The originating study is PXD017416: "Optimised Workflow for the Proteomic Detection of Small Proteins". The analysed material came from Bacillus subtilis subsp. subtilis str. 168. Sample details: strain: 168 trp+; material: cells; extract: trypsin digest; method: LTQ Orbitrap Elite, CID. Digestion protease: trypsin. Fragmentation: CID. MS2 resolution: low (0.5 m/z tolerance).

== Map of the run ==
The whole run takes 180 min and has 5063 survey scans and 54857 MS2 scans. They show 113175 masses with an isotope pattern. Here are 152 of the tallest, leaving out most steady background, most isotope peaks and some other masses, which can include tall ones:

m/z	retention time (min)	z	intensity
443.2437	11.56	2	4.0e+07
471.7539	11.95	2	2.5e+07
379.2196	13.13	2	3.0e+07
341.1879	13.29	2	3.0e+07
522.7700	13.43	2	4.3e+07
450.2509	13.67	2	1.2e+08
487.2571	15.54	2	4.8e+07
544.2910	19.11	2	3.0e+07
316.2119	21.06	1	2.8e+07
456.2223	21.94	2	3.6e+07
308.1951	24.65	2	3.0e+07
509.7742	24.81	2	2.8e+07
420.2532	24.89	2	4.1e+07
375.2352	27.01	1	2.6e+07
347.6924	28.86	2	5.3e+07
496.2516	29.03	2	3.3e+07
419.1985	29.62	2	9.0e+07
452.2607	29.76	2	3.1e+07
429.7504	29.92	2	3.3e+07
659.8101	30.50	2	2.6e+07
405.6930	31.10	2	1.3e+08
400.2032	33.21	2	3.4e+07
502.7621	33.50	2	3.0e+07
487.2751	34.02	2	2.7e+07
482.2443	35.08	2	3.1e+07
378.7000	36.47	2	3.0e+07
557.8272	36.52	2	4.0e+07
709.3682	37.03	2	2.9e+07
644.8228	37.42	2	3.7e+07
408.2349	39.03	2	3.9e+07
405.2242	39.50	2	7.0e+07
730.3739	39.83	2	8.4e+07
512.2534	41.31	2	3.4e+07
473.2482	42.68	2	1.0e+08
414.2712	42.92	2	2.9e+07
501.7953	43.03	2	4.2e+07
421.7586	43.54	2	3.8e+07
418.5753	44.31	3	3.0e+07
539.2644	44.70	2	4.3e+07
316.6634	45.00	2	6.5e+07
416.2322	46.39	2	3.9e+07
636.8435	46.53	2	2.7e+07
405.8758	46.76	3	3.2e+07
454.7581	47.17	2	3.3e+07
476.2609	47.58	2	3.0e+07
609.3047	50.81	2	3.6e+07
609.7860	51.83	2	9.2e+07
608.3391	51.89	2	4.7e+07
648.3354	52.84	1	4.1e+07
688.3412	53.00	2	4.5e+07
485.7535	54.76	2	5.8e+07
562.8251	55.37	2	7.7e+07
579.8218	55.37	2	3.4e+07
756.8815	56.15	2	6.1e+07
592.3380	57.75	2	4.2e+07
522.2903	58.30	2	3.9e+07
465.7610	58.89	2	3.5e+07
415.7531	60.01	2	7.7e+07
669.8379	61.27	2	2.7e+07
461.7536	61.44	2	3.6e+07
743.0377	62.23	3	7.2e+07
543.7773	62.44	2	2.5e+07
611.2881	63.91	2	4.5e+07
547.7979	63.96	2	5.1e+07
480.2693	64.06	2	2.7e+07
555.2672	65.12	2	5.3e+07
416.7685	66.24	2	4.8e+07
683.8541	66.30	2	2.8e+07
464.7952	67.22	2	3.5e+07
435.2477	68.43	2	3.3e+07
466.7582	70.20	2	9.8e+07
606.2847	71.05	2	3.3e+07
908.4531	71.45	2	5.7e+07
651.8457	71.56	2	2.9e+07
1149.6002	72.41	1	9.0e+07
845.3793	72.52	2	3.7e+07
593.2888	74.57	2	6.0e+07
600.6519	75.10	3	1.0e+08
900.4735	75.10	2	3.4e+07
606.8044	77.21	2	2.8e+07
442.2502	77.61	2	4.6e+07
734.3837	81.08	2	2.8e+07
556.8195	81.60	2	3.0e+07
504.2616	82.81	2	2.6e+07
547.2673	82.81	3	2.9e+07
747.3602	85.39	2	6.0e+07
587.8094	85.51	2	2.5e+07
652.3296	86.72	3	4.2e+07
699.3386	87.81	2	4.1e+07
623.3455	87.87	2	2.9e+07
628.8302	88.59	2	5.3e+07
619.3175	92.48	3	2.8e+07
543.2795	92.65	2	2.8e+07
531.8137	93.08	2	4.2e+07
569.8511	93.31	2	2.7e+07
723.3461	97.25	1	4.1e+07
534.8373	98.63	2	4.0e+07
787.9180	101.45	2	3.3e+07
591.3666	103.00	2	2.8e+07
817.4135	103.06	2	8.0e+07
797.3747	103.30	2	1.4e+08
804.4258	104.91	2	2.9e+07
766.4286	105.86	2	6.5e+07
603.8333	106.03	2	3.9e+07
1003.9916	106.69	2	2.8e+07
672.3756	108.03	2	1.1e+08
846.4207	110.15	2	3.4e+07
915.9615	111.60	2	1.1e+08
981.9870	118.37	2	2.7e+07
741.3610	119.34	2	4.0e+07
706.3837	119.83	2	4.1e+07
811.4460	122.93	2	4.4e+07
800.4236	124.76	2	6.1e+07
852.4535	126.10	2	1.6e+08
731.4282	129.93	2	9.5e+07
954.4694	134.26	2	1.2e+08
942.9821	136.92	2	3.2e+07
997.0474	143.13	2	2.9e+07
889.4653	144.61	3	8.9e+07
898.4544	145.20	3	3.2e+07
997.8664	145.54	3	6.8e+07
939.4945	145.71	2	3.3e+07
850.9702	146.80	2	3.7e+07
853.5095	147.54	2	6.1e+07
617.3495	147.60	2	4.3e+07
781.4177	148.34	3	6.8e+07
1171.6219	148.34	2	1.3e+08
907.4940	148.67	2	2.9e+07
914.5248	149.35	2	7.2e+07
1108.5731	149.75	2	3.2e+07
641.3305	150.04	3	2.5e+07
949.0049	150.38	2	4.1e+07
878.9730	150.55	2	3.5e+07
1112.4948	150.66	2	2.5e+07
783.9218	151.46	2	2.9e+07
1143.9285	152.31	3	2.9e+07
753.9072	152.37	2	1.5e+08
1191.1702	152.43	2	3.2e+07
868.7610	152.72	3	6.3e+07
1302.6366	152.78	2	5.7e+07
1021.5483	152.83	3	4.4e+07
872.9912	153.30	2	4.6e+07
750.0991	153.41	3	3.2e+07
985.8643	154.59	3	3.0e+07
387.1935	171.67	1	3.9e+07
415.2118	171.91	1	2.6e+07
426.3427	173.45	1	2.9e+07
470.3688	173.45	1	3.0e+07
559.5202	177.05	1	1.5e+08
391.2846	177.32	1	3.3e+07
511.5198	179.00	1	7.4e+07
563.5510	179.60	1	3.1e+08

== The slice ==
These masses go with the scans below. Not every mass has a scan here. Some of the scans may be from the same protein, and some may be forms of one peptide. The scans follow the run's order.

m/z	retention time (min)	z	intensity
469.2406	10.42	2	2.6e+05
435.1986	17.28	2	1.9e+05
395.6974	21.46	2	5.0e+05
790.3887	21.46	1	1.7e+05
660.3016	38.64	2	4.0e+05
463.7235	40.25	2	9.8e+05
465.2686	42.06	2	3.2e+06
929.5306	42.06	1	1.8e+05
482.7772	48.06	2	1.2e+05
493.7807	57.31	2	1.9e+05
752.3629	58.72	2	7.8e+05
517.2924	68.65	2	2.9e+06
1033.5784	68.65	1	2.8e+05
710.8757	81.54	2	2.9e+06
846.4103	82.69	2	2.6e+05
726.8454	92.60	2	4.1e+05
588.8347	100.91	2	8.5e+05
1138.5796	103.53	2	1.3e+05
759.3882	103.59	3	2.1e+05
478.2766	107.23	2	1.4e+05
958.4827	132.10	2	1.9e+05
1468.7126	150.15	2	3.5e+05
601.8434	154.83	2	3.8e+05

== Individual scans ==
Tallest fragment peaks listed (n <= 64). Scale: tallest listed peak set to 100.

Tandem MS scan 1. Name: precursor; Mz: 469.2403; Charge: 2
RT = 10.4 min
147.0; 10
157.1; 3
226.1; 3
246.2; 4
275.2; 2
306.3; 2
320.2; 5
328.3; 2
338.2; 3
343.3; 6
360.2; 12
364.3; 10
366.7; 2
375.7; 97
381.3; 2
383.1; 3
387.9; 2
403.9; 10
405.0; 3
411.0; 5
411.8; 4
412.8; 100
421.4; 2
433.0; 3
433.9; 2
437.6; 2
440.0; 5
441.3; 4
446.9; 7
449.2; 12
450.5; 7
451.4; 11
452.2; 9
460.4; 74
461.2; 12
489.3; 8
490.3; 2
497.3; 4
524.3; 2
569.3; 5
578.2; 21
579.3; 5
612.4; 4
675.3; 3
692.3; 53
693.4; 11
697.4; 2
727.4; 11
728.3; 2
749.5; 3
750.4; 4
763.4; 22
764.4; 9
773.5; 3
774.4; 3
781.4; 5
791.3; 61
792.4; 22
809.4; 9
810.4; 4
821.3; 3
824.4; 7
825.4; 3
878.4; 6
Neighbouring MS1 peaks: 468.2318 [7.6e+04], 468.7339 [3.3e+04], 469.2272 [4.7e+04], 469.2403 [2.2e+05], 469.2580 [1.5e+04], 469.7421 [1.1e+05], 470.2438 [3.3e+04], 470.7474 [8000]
Best match: RYEENVK
Conf.: 99%
Peaks accounted for:
147.0	y1
246.2	y2
320.2	b2
343.3	y3-NH3
360.2	y3
449.2	b3
460.4	precursor-H2O²⁺
489.3	y4
490.3	y4+i
578.2	b4
579.3	b4+i
675.3	b5-NH3
692.3	b5
693.4	b5+i
763.4	y6-H2O or a6
774.4	b6-NH3
781.4	y6
791.3	b6
792.4	b6+i

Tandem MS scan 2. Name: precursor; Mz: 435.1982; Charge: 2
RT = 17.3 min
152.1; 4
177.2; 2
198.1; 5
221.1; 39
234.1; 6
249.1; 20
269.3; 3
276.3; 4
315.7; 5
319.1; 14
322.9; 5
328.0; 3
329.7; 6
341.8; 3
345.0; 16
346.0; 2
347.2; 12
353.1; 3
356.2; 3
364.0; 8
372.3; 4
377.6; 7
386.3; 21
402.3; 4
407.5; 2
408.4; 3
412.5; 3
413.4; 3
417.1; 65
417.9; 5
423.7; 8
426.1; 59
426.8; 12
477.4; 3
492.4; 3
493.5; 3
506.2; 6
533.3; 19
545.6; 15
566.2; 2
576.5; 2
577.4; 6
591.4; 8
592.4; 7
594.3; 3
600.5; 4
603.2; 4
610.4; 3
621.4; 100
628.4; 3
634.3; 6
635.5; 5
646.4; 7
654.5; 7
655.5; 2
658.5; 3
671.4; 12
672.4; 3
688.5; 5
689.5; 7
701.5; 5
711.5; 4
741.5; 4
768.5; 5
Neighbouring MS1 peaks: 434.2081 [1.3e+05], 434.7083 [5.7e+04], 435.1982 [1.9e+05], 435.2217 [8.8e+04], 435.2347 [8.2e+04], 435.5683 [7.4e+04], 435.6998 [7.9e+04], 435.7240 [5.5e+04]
Best match: TFDTEEK
Conf.: 35%
Peaks accounted for:
221.1	a2
249.1	b2
276.3	y2
364.0	b3
426.1	precursor-H2O²⁺
506.2	y4
594.3	b5
621.4	y5
768.5	y6

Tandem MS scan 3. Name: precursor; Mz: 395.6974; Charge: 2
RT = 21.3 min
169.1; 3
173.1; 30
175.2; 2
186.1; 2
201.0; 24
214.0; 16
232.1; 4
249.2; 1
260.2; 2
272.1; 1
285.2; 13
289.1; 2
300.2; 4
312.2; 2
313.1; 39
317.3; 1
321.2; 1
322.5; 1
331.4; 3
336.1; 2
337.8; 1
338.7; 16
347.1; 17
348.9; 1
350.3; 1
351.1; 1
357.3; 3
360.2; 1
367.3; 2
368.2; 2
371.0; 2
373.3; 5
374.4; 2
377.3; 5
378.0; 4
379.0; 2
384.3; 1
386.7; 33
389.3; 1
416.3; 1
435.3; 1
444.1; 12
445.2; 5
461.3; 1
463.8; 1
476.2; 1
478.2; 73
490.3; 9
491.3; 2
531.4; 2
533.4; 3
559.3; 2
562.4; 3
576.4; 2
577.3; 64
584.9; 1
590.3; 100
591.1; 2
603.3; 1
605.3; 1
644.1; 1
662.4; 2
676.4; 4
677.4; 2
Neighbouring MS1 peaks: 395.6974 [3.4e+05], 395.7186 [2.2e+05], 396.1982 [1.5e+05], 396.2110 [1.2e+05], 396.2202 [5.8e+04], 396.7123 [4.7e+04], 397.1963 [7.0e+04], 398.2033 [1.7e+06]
Best match: GGVVMDGR
Conf.: 99%
Peaks accounted for:
186.1	a3
214.0	b3
232.1	y2
285.2	a4
289.1	y5²⁺
313.1	b4
338.7	y6²⁺
347.1	y3
386.7	precursor-H2O²⁺
444.1	b5
445.2	b5+i
478.2	y4
577.3	y5
676.4	y6
677.4	y6+i

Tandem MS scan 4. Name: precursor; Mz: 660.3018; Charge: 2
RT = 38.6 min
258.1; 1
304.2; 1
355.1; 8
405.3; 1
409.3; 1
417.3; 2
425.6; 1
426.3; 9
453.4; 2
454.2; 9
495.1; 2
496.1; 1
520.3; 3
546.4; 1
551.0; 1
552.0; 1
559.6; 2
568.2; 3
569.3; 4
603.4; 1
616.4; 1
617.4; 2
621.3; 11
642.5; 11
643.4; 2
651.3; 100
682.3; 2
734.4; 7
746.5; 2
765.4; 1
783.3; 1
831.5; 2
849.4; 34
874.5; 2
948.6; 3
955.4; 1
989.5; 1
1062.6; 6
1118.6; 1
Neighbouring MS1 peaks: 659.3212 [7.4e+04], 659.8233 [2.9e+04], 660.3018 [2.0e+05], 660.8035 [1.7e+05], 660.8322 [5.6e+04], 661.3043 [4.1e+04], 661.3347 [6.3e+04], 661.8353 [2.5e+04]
Best match: QENVDLTDEEK
Conf.: 99%
Peaks accounted for:
355.1	b3-NH3
405.3	y3
454.2	b4-NH3
520.3	y4
568.2	b5-H2O
569.3	b5-NH3
621.3	y5
651.3	precursor-H2O²⁺
682.3	b6-NH3
734.4	y6
849.4	y7
948.6	y8
1062.6	y9

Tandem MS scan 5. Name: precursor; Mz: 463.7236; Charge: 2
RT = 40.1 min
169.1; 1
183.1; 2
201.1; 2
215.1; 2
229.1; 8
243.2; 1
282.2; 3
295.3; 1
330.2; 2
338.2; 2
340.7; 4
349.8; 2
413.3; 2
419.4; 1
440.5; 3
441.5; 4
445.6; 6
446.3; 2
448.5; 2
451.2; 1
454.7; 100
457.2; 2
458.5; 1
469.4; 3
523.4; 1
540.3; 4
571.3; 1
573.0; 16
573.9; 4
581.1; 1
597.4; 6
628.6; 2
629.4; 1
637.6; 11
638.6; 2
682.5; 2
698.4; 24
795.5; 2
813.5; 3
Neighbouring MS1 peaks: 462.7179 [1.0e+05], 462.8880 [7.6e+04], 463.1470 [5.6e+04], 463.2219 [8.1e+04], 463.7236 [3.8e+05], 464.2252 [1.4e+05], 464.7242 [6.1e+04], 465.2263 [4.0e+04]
Best match: IDTGAMYR
Conf.: 99%
Peaks accounted for:
201.1	a2
229.1	b2
330.2	b3
338.2	y2
340.7	y6-H2O²⁺
349.8	y6²⁺
454.7	precursor-H2O²⁺
469.4	y3
540.3	y4
597.4	y5
698.4	y6
813.5	y7

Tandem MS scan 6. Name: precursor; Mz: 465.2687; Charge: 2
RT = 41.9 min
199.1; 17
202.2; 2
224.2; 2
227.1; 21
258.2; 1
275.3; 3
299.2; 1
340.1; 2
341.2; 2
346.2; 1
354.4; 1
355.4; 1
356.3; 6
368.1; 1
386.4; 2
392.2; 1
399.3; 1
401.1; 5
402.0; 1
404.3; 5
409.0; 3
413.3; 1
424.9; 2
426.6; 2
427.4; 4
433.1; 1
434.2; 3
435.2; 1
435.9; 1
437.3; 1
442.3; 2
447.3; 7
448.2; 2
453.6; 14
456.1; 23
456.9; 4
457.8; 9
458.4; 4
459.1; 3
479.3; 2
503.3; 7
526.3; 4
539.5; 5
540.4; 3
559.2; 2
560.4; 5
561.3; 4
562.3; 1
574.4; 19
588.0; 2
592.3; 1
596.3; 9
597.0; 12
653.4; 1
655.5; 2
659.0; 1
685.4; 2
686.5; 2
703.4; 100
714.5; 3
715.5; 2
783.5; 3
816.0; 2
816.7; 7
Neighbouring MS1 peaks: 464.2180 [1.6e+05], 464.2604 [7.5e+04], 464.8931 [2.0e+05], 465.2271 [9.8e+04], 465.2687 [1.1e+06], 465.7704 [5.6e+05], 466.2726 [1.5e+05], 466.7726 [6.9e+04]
Best match: ILEAVEQK
Conf.: 99%
Peaks accounted for:
199.1	a2
227.1	b2
275.3	y2
356.3	b3
404.3	y3
427.4	b4
456.1	precursor-H2O²⁺
503.3	y4
526.3	b5
574.4	y5
655.5	b6
703.4	y6
783.5	b7

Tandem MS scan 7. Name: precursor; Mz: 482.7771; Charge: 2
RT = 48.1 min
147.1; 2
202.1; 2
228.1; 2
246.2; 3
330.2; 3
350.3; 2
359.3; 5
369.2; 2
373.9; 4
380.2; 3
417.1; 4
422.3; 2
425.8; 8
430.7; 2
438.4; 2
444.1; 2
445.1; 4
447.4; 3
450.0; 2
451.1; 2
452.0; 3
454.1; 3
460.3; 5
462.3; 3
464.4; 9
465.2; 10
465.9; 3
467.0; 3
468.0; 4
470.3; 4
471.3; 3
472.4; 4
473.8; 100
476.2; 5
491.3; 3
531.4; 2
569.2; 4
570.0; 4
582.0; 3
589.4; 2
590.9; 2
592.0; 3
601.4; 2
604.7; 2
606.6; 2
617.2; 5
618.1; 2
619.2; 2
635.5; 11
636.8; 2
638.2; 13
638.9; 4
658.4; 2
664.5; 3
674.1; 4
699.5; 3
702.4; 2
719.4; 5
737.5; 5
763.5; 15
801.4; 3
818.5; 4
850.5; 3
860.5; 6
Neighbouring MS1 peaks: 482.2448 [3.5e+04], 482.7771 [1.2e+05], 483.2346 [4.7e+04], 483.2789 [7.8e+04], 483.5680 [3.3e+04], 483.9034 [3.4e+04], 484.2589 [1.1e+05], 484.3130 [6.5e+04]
Best match: NSQYLLVK
Conf.: 99%
Peaks accounted for:
147.1	y1
202.1	b2
246.2	y2
330.2	b3
359.3	y3
465.2	a4
472.4	y4
473.8	precursor-H2O²⁺
476.2	b4-NH3
635.5	y5
702.4	b6-NH3
719.4	b6
763.5	y6
801.4	b7-NH3
818.5	b7
850.5	y7

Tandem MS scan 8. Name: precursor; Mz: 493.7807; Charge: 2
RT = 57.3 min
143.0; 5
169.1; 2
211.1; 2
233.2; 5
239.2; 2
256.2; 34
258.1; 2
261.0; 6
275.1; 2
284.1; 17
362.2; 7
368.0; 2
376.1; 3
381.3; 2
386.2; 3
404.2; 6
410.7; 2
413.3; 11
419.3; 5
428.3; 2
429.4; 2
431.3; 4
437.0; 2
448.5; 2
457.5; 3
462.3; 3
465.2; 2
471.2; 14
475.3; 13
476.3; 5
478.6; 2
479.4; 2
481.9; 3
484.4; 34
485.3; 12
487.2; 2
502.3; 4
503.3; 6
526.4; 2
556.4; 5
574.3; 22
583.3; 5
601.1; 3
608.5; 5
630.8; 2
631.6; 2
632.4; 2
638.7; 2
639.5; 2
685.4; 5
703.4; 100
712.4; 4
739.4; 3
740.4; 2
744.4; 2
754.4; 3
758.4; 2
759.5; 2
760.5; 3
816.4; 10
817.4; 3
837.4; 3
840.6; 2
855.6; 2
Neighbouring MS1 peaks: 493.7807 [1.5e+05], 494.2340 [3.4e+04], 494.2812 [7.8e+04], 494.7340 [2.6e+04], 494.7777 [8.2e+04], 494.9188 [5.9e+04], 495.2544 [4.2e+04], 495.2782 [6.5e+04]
Relative to scan 6, this peptide measures about 57.02 Da heavier. Shared peaks include that scan's y2, y3, y4, y5 and y6. Moved by the same mass: that scan's b2 to 284.1, b3 to 413.3, b5 to 583.3, b6 to 712.4.
Best match: (+57.02)-ILEAVEQK
Conf.: 75%
Peaks accounted for:
143.0	a1
256.2	a2
258.1	y2-NH3
275.1	y2
284.1	b2
386.2	y3-H2O
404.2	y3
413.3	b3
503.3	y4
556.4	y5-H2O
574.3	y5
583.3	b5
685.4	y6-H2O
703.4	y6
712.4	b6
816.4	y7
817.4	y7+i

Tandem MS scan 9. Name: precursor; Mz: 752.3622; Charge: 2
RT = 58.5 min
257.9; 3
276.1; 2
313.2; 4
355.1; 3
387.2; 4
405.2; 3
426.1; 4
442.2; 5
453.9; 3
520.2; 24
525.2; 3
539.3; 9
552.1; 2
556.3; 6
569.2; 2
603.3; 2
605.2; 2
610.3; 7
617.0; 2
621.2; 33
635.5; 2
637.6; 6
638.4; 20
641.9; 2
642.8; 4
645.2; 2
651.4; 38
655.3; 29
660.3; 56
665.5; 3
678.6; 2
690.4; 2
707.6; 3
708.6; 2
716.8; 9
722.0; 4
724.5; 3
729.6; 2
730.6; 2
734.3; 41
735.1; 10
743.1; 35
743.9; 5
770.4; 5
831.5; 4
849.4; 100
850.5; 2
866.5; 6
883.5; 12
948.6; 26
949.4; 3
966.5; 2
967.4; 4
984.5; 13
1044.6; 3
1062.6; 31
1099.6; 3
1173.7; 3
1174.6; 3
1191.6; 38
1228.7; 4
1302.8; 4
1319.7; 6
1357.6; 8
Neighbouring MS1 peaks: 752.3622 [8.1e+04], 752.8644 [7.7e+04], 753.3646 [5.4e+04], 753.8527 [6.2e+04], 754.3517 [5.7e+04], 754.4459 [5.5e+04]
Relative to scan 4, this peptide measures about 184.12 Da heavier. Recurring here: that scan's y3, y4, y5, y6, y7, y8 and y9.
Best match: ALQENVDLTDEEK
Conf.: 99%
Peaks accounted for:
276.1	y2
313.2	b3
387.2	y3-H2O
405.2	y3
442.2	b4
520.2	y4
539.3	b5-NH3
556.3	b5
603.3	y5-H2O
621.2	y5
638.4	b6-NH3
651.4	y11-H2O²⁺
655.3	b6
660.3	y11²⁺
716.8	y12²⁺
734.3	y6
743.1	precursor-H2O²⁺
770.4	b7
849.4	y7
850.5	y7+i
866.5	b8-NH3
883.5	b8
948.6	y8
949.4	y8+i
966.5	b9-H2O
967.4	b9-NH3
984.5	b9
1044.6	y9-H2O
1062.6	y9
1099.6	b10
1174.6	y10-NH3
1191.6	y10
1319.7	y11
1357.6	b12

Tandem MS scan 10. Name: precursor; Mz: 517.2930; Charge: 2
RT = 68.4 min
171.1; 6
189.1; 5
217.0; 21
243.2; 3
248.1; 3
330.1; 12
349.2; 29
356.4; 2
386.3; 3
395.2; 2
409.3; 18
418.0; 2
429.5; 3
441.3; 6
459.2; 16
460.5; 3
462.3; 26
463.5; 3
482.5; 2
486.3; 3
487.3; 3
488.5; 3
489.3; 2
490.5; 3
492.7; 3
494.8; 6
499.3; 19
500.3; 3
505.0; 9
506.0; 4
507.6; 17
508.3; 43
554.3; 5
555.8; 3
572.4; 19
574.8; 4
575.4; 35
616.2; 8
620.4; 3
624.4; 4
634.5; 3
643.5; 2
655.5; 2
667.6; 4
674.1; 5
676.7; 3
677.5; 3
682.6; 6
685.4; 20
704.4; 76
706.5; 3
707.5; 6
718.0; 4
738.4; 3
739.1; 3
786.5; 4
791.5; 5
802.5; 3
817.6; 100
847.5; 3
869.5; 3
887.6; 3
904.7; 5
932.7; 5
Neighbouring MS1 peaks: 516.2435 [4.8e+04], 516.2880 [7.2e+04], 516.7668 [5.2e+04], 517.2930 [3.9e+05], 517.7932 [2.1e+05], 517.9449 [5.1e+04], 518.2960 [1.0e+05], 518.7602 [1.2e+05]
Best match: TDIELITTK
Conf.: 99%
Peaks accounted for:
189.1	a2
217.0	b2
248.1	y2
330.1	b3
349.2	y3
409.3	y7²⁺
441.3	b4-H2O
459.2	b4
462.3	y4
508.3	precursor-H2O²⁺
554.3	b5-H2O
572.4	b5
575.4	y5
685.4	b6
704.4	y6
786.5	b7
817.6	y7
869.5	b8-H2O
887.6	b8

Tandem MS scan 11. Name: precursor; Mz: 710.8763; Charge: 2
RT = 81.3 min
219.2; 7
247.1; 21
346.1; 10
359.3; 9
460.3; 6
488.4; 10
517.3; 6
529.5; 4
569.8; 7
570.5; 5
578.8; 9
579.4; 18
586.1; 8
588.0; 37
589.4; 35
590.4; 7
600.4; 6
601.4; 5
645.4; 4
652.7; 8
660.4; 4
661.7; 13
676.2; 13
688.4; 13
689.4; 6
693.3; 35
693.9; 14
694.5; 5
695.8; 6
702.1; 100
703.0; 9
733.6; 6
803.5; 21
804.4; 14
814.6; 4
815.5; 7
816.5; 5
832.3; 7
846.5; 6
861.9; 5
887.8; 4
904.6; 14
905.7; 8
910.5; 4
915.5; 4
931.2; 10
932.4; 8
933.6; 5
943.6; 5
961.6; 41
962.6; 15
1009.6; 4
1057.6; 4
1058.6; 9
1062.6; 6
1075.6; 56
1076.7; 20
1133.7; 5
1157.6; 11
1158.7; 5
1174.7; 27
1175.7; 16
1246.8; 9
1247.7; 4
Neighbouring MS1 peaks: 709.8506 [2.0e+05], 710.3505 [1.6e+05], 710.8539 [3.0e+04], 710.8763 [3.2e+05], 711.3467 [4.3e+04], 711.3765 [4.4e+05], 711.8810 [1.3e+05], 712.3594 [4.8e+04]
Best match: VFVNGTDVTEAIR
Conf.: 99%
Peaks accounted for:
219.2	a2
247.1	b2
346.1	b3
359.3	y3
460.3	b4
488.4	y4
517.3	b5
588.0	y11²⁺
589.4	y5
600.4	b6-H2O
661.7	y12²⁺
688.4	y6
689.4	y6+i
702.1	precursor-H2O²⁺
803.5	y7
804.4	y7+i
814.6	b8-H2O
815.5	b8-NH3
832.3	b8
904.6	y8
905.7	y8+i
915.5	b9-H2O
943.6	y9-H2O
961.6	y9
962.6	y9+i
1057.6	y10-H2O
1058.6	y10-NH3
1062.6	b10
1075.6	y10
1076.7	y10+i
1133.7	b11
1157.6	y11-NH3
1158.7	y11-NH3+i
1174.7	y11
1175.7	y11+i
1246.8	b12
1247.7	b12+i

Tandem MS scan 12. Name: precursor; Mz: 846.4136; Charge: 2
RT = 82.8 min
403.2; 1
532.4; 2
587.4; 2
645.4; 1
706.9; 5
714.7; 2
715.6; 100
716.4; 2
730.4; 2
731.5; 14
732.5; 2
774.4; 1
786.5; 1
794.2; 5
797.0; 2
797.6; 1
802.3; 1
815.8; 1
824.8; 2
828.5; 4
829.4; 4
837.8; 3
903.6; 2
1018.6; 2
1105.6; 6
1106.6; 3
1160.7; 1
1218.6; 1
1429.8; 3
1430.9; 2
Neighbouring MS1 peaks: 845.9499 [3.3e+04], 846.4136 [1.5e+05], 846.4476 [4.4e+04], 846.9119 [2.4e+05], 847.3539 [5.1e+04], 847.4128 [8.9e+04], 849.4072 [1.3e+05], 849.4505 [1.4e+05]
Best match: VYPNLSDEEIEEVR
Conf.: 99%
Peaks accounted for:
532.4	y4
587.4	b5
645.4	y5
715.6	y12²⁺
1105.6	y9
1106.6	y9+i
1429.8	y12
1430.9	y12+i

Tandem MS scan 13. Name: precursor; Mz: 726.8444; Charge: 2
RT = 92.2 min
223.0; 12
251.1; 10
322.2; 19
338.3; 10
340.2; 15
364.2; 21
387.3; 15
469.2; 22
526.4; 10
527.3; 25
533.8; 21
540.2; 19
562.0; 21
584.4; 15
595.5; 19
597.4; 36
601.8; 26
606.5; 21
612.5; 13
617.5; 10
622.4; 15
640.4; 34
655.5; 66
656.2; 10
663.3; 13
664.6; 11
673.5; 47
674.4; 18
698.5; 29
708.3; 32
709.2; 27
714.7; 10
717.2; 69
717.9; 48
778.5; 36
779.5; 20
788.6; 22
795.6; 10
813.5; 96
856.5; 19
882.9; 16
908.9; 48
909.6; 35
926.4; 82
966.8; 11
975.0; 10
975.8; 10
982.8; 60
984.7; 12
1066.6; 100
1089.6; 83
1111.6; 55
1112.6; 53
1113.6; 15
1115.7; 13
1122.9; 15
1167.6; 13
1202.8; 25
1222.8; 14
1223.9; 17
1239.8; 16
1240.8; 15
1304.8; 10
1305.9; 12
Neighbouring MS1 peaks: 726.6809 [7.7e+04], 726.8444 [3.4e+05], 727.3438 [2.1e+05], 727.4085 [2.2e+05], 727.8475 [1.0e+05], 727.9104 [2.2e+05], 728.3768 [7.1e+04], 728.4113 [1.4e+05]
Compared with scan 5, the neutral mass is about 526.24 Da heavier. Recurring here: scan 5's y2, y3, y4, y5, y6 and y7. Shifted by that mass: scan 5's b3 to 856.5 (b7 here).
Best match: SYIYIDTGAMYR
Conf.: 99%
Peaks accounted for:
251.1	b2
338.3	y2
364.2	b3
469.2	y3
527.3	b4
540.2	y4
597.4	y5
601.8	y10²⁺
612.5	a5
622.4	b5-H2O
640.4	b5
698.5	y6
717.9	precursor-H2O²⁺
813.5	y7
856.5	b7
926.4	y8
1089.6	y9
1115.7	b10
1202.8	y10

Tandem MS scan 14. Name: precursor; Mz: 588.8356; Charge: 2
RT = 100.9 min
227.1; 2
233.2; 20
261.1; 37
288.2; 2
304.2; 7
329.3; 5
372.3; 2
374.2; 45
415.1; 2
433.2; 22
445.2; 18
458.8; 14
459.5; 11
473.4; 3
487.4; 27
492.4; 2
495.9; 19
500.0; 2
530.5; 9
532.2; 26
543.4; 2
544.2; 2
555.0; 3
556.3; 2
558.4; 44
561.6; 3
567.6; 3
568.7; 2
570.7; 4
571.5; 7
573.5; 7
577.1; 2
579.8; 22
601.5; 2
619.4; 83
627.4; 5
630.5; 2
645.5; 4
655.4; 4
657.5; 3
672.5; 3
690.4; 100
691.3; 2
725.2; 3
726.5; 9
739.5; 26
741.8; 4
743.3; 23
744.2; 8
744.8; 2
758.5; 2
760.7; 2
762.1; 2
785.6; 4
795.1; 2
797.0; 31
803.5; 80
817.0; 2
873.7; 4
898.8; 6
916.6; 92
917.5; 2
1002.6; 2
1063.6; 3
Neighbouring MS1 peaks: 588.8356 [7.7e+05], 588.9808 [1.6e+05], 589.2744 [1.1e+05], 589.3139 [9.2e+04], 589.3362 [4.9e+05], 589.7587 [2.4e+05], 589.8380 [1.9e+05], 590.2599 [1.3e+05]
Best match: IFLLASVEER
Conf.: 99%
Peaks accounted for:
233.2	a2
261.1	b2
304.2	y2
374.2	b3
433.2	y3
458.8	y8²⁺
487.4	b4
532.2	y4
558.4	b5
579.8	precursor-H2O²⁺
619.4	y5
627.4	b6-H2O
645.5	b6
672.5	y6-H2O
690.4	y6
691.3	y6+i
726.5	b7-H2O
803.5	y7
873.7	b8
916.6	y8
917.5	y8+i
1002.6	b9
1063.6	y9

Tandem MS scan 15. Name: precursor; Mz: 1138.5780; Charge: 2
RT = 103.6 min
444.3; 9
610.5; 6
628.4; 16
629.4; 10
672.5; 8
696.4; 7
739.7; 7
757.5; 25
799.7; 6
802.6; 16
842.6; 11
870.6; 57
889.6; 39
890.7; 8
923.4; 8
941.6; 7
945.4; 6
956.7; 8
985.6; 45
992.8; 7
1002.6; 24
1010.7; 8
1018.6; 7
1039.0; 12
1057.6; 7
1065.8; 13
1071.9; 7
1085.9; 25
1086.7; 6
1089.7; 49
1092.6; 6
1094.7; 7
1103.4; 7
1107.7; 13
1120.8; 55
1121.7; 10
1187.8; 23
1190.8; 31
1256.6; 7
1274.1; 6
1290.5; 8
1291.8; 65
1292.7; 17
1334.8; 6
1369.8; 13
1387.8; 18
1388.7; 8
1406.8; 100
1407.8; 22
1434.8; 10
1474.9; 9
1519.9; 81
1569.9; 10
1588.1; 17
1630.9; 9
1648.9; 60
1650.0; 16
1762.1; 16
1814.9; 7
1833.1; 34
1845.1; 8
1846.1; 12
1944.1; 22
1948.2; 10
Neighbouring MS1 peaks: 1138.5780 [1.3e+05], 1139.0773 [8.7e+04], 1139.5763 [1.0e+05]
Best match: KAEDALEIDTTSLSIQEVADK
Conf.: 99%
Peaks accounted for:
444.3	b4
610.5	b6-H2O
628.4	b6
672.5	y6-NH3
739.7	b7-H2O
757.5	b7
802.6	y7
842.6	a8
870.6	b8
889.6	y8
890.7	y8+i
985.6	b9
1002.6	y9
1039.0	y19²⁺
1065.8	b20²⁺ or y20-H2O²⁺
1086.7	b10
1089.7	y10
1187.8	b11
1190.8	y11
1256.6	b12-H2O
1291.8	y12
1292.7	y12+i
1369.8	b13-H2O
1387.8	b13
1388.7	b13+i
1406.8	y13
1407.8	y13+i
1474.9	b14
1519.9	y14
1569.9	b15-H2O
1588.1	b15
1630.9	y15-H2O
1648.9	y15
1650.0	y15+i
1762.1	y16
1814.9	y17-H2O
1833.1	y17
1845.1	b17
1944.1	b18
1948.2	y18

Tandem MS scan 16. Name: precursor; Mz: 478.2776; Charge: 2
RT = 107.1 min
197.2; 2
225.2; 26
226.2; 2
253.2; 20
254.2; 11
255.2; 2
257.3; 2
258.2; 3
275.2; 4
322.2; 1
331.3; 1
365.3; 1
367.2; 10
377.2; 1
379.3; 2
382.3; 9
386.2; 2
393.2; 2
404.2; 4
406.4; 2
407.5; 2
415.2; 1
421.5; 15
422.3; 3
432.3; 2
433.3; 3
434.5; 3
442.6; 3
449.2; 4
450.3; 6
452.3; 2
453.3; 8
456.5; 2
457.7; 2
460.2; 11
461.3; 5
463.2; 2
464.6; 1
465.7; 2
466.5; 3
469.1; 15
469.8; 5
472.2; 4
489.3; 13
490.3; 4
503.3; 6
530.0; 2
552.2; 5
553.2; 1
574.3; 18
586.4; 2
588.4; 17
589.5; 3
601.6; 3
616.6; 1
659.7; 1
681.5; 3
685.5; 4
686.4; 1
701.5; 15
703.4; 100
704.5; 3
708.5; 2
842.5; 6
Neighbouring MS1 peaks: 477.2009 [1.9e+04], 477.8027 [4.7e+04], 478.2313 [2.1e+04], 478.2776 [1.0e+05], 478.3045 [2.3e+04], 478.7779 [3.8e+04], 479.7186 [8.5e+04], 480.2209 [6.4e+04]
Best match: no confident match

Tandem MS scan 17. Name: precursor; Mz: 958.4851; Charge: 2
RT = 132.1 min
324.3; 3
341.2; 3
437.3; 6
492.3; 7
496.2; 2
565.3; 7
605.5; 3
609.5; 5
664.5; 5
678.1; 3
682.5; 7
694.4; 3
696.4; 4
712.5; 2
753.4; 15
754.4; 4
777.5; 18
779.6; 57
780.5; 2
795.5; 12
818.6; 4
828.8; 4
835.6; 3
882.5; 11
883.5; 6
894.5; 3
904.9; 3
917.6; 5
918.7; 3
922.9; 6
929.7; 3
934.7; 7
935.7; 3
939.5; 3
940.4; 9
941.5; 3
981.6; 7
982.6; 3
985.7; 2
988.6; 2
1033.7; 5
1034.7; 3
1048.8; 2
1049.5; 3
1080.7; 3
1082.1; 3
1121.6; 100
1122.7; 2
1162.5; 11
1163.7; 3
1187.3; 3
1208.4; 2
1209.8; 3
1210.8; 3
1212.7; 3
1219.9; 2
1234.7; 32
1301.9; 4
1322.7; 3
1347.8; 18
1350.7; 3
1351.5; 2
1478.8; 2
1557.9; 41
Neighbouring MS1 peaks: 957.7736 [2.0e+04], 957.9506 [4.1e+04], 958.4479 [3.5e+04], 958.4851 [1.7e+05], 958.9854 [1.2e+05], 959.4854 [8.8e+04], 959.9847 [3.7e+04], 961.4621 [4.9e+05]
Best match: GDSVPILLPEDEELFDK
Conf.: 90%
Peaks accounted for:
341.2	b4-H2O
664.5	b7-H2O
682.5	b7
777.5	b8-H2O
779.6	y13²⁺
795.5	b8
1121.6	y9
1122.7	y9+i
1234.7	y10
1347.8	y11
1557.9	y13

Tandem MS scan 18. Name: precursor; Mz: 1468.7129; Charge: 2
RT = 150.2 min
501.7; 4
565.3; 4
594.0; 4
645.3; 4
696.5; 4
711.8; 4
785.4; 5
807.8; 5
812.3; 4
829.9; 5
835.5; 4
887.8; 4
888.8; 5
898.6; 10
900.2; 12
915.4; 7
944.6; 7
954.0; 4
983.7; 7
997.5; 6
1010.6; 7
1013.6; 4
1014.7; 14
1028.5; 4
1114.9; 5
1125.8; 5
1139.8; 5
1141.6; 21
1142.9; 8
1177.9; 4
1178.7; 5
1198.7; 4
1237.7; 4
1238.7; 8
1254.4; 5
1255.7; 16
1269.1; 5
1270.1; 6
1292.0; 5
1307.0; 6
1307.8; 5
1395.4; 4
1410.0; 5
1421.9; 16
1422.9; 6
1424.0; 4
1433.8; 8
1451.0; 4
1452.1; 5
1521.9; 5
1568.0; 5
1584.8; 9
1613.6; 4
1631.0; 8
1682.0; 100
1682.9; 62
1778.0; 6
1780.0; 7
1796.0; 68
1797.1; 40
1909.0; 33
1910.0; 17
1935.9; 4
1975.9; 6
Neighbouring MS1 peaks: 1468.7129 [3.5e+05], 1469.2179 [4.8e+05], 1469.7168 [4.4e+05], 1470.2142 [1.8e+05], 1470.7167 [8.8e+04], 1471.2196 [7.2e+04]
Best match: IQDDGAEWIINPYDEYAIEEAIQLK
Conf.: 90%
Peaks accounted for:
898.6	y15²⁺ or b8-NH3
915.4	b8
1010.6	b9-H2O
1014.7	y9
1028.5	b9
1141.6	b10
1237.7	b11-H2O
1238.7	b11-NH3
1255.7	b11
1421.9	y12
1422.9	y12+i
1584.8	y13
1631.0	b14
1682.0	y14
1682.9	y14+i
1778.0	y15-H2O
1796.0	y15
1797.1	y15+i
1909.0	y16
1910.0	y16+i
1975.9	b17-H2O

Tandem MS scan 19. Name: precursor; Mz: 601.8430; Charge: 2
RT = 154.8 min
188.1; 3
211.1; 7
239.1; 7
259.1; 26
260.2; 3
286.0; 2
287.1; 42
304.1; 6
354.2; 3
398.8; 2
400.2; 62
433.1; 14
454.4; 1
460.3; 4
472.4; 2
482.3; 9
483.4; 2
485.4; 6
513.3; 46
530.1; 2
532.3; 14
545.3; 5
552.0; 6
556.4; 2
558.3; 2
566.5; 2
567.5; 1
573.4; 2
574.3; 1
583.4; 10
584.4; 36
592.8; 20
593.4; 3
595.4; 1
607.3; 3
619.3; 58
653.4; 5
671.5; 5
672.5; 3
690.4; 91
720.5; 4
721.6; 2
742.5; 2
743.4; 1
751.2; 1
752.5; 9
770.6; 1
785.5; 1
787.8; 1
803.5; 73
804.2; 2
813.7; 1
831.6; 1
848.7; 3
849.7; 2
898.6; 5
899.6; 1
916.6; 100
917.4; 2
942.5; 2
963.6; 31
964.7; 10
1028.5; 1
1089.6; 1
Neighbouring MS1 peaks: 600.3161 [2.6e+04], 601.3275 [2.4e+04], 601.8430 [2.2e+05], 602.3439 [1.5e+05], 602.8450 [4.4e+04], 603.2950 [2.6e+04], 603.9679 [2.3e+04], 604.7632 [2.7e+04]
Best match: no peptide assigned

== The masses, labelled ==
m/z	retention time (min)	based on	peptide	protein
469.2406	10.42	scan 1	RYEENVK	cmk
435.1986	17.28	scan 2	TFDTEEK (only a guess)	etfB, if the peptide is right
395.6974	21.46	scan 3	GGVVMDGR	cmk
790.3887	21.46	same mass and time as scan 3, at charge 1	GGVVMDGR	cmk
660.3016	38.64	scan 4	QENVDLTDEEK	cmk
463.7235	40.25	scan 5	IDTGAMYR	cmk
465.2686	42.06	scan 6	ILEAVEQK	cmk
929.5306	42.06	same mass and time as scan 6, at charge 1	ILEAVEQK	cmk
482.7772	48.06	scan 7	NSQYLLVK	yeeB
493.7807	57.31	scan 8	(+57.02)-ILEAVEQK (uncertain)	cmk, if the peptide is right
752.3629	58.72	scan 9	ALQENVDLTDEEK	cmk
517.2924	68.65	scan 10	TDIELITTK	cmk
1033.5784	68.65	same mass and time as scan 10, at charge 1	TDIELITTK	cmk
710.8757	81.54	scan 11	VFVNGTDVTEAIR	cmk
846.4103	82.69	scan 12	VYPNLSDEEIEEVR	yeeB
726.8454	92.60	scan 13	SYIYIDTGAMYR	cmk
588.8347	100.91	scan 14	IFLLASVEER	cmk
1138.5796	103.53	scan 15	KAEDALEIDTTSLSIQEVADK	cmk
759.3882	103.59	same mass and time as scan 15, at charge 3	KAEDALEIDTTSLSIQEVADK	cmk
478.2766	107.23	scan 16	unlabelled	-
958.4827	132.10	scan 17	GDSVPILLPEDEELFDK	yeeB
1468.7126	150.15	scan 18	IQDDGAEWIINPYDEYAIEEAIQLK	etfB
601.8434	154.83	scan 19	unlabelled	-

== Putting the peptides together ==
- Scans 1, 3, 4, 5, 6, 9, 10, 11, 13, 14 and 15: 11 peptides of Cytidylate kinase (cmk, P38493). These scans cover residues 29-40, 46-58, 66-74, 79-91, 123-130, 144-153, 157-163 and 194-222 of its 224 residues. Scan 8 may belong here too.
- Scans 7, 12 and 17: 3 peptides of Putative ATP-dependent helicase YeeB (yeeB, O34469). These scans cover residues 35-42, 192-208 and 498-511 of its 599 residues.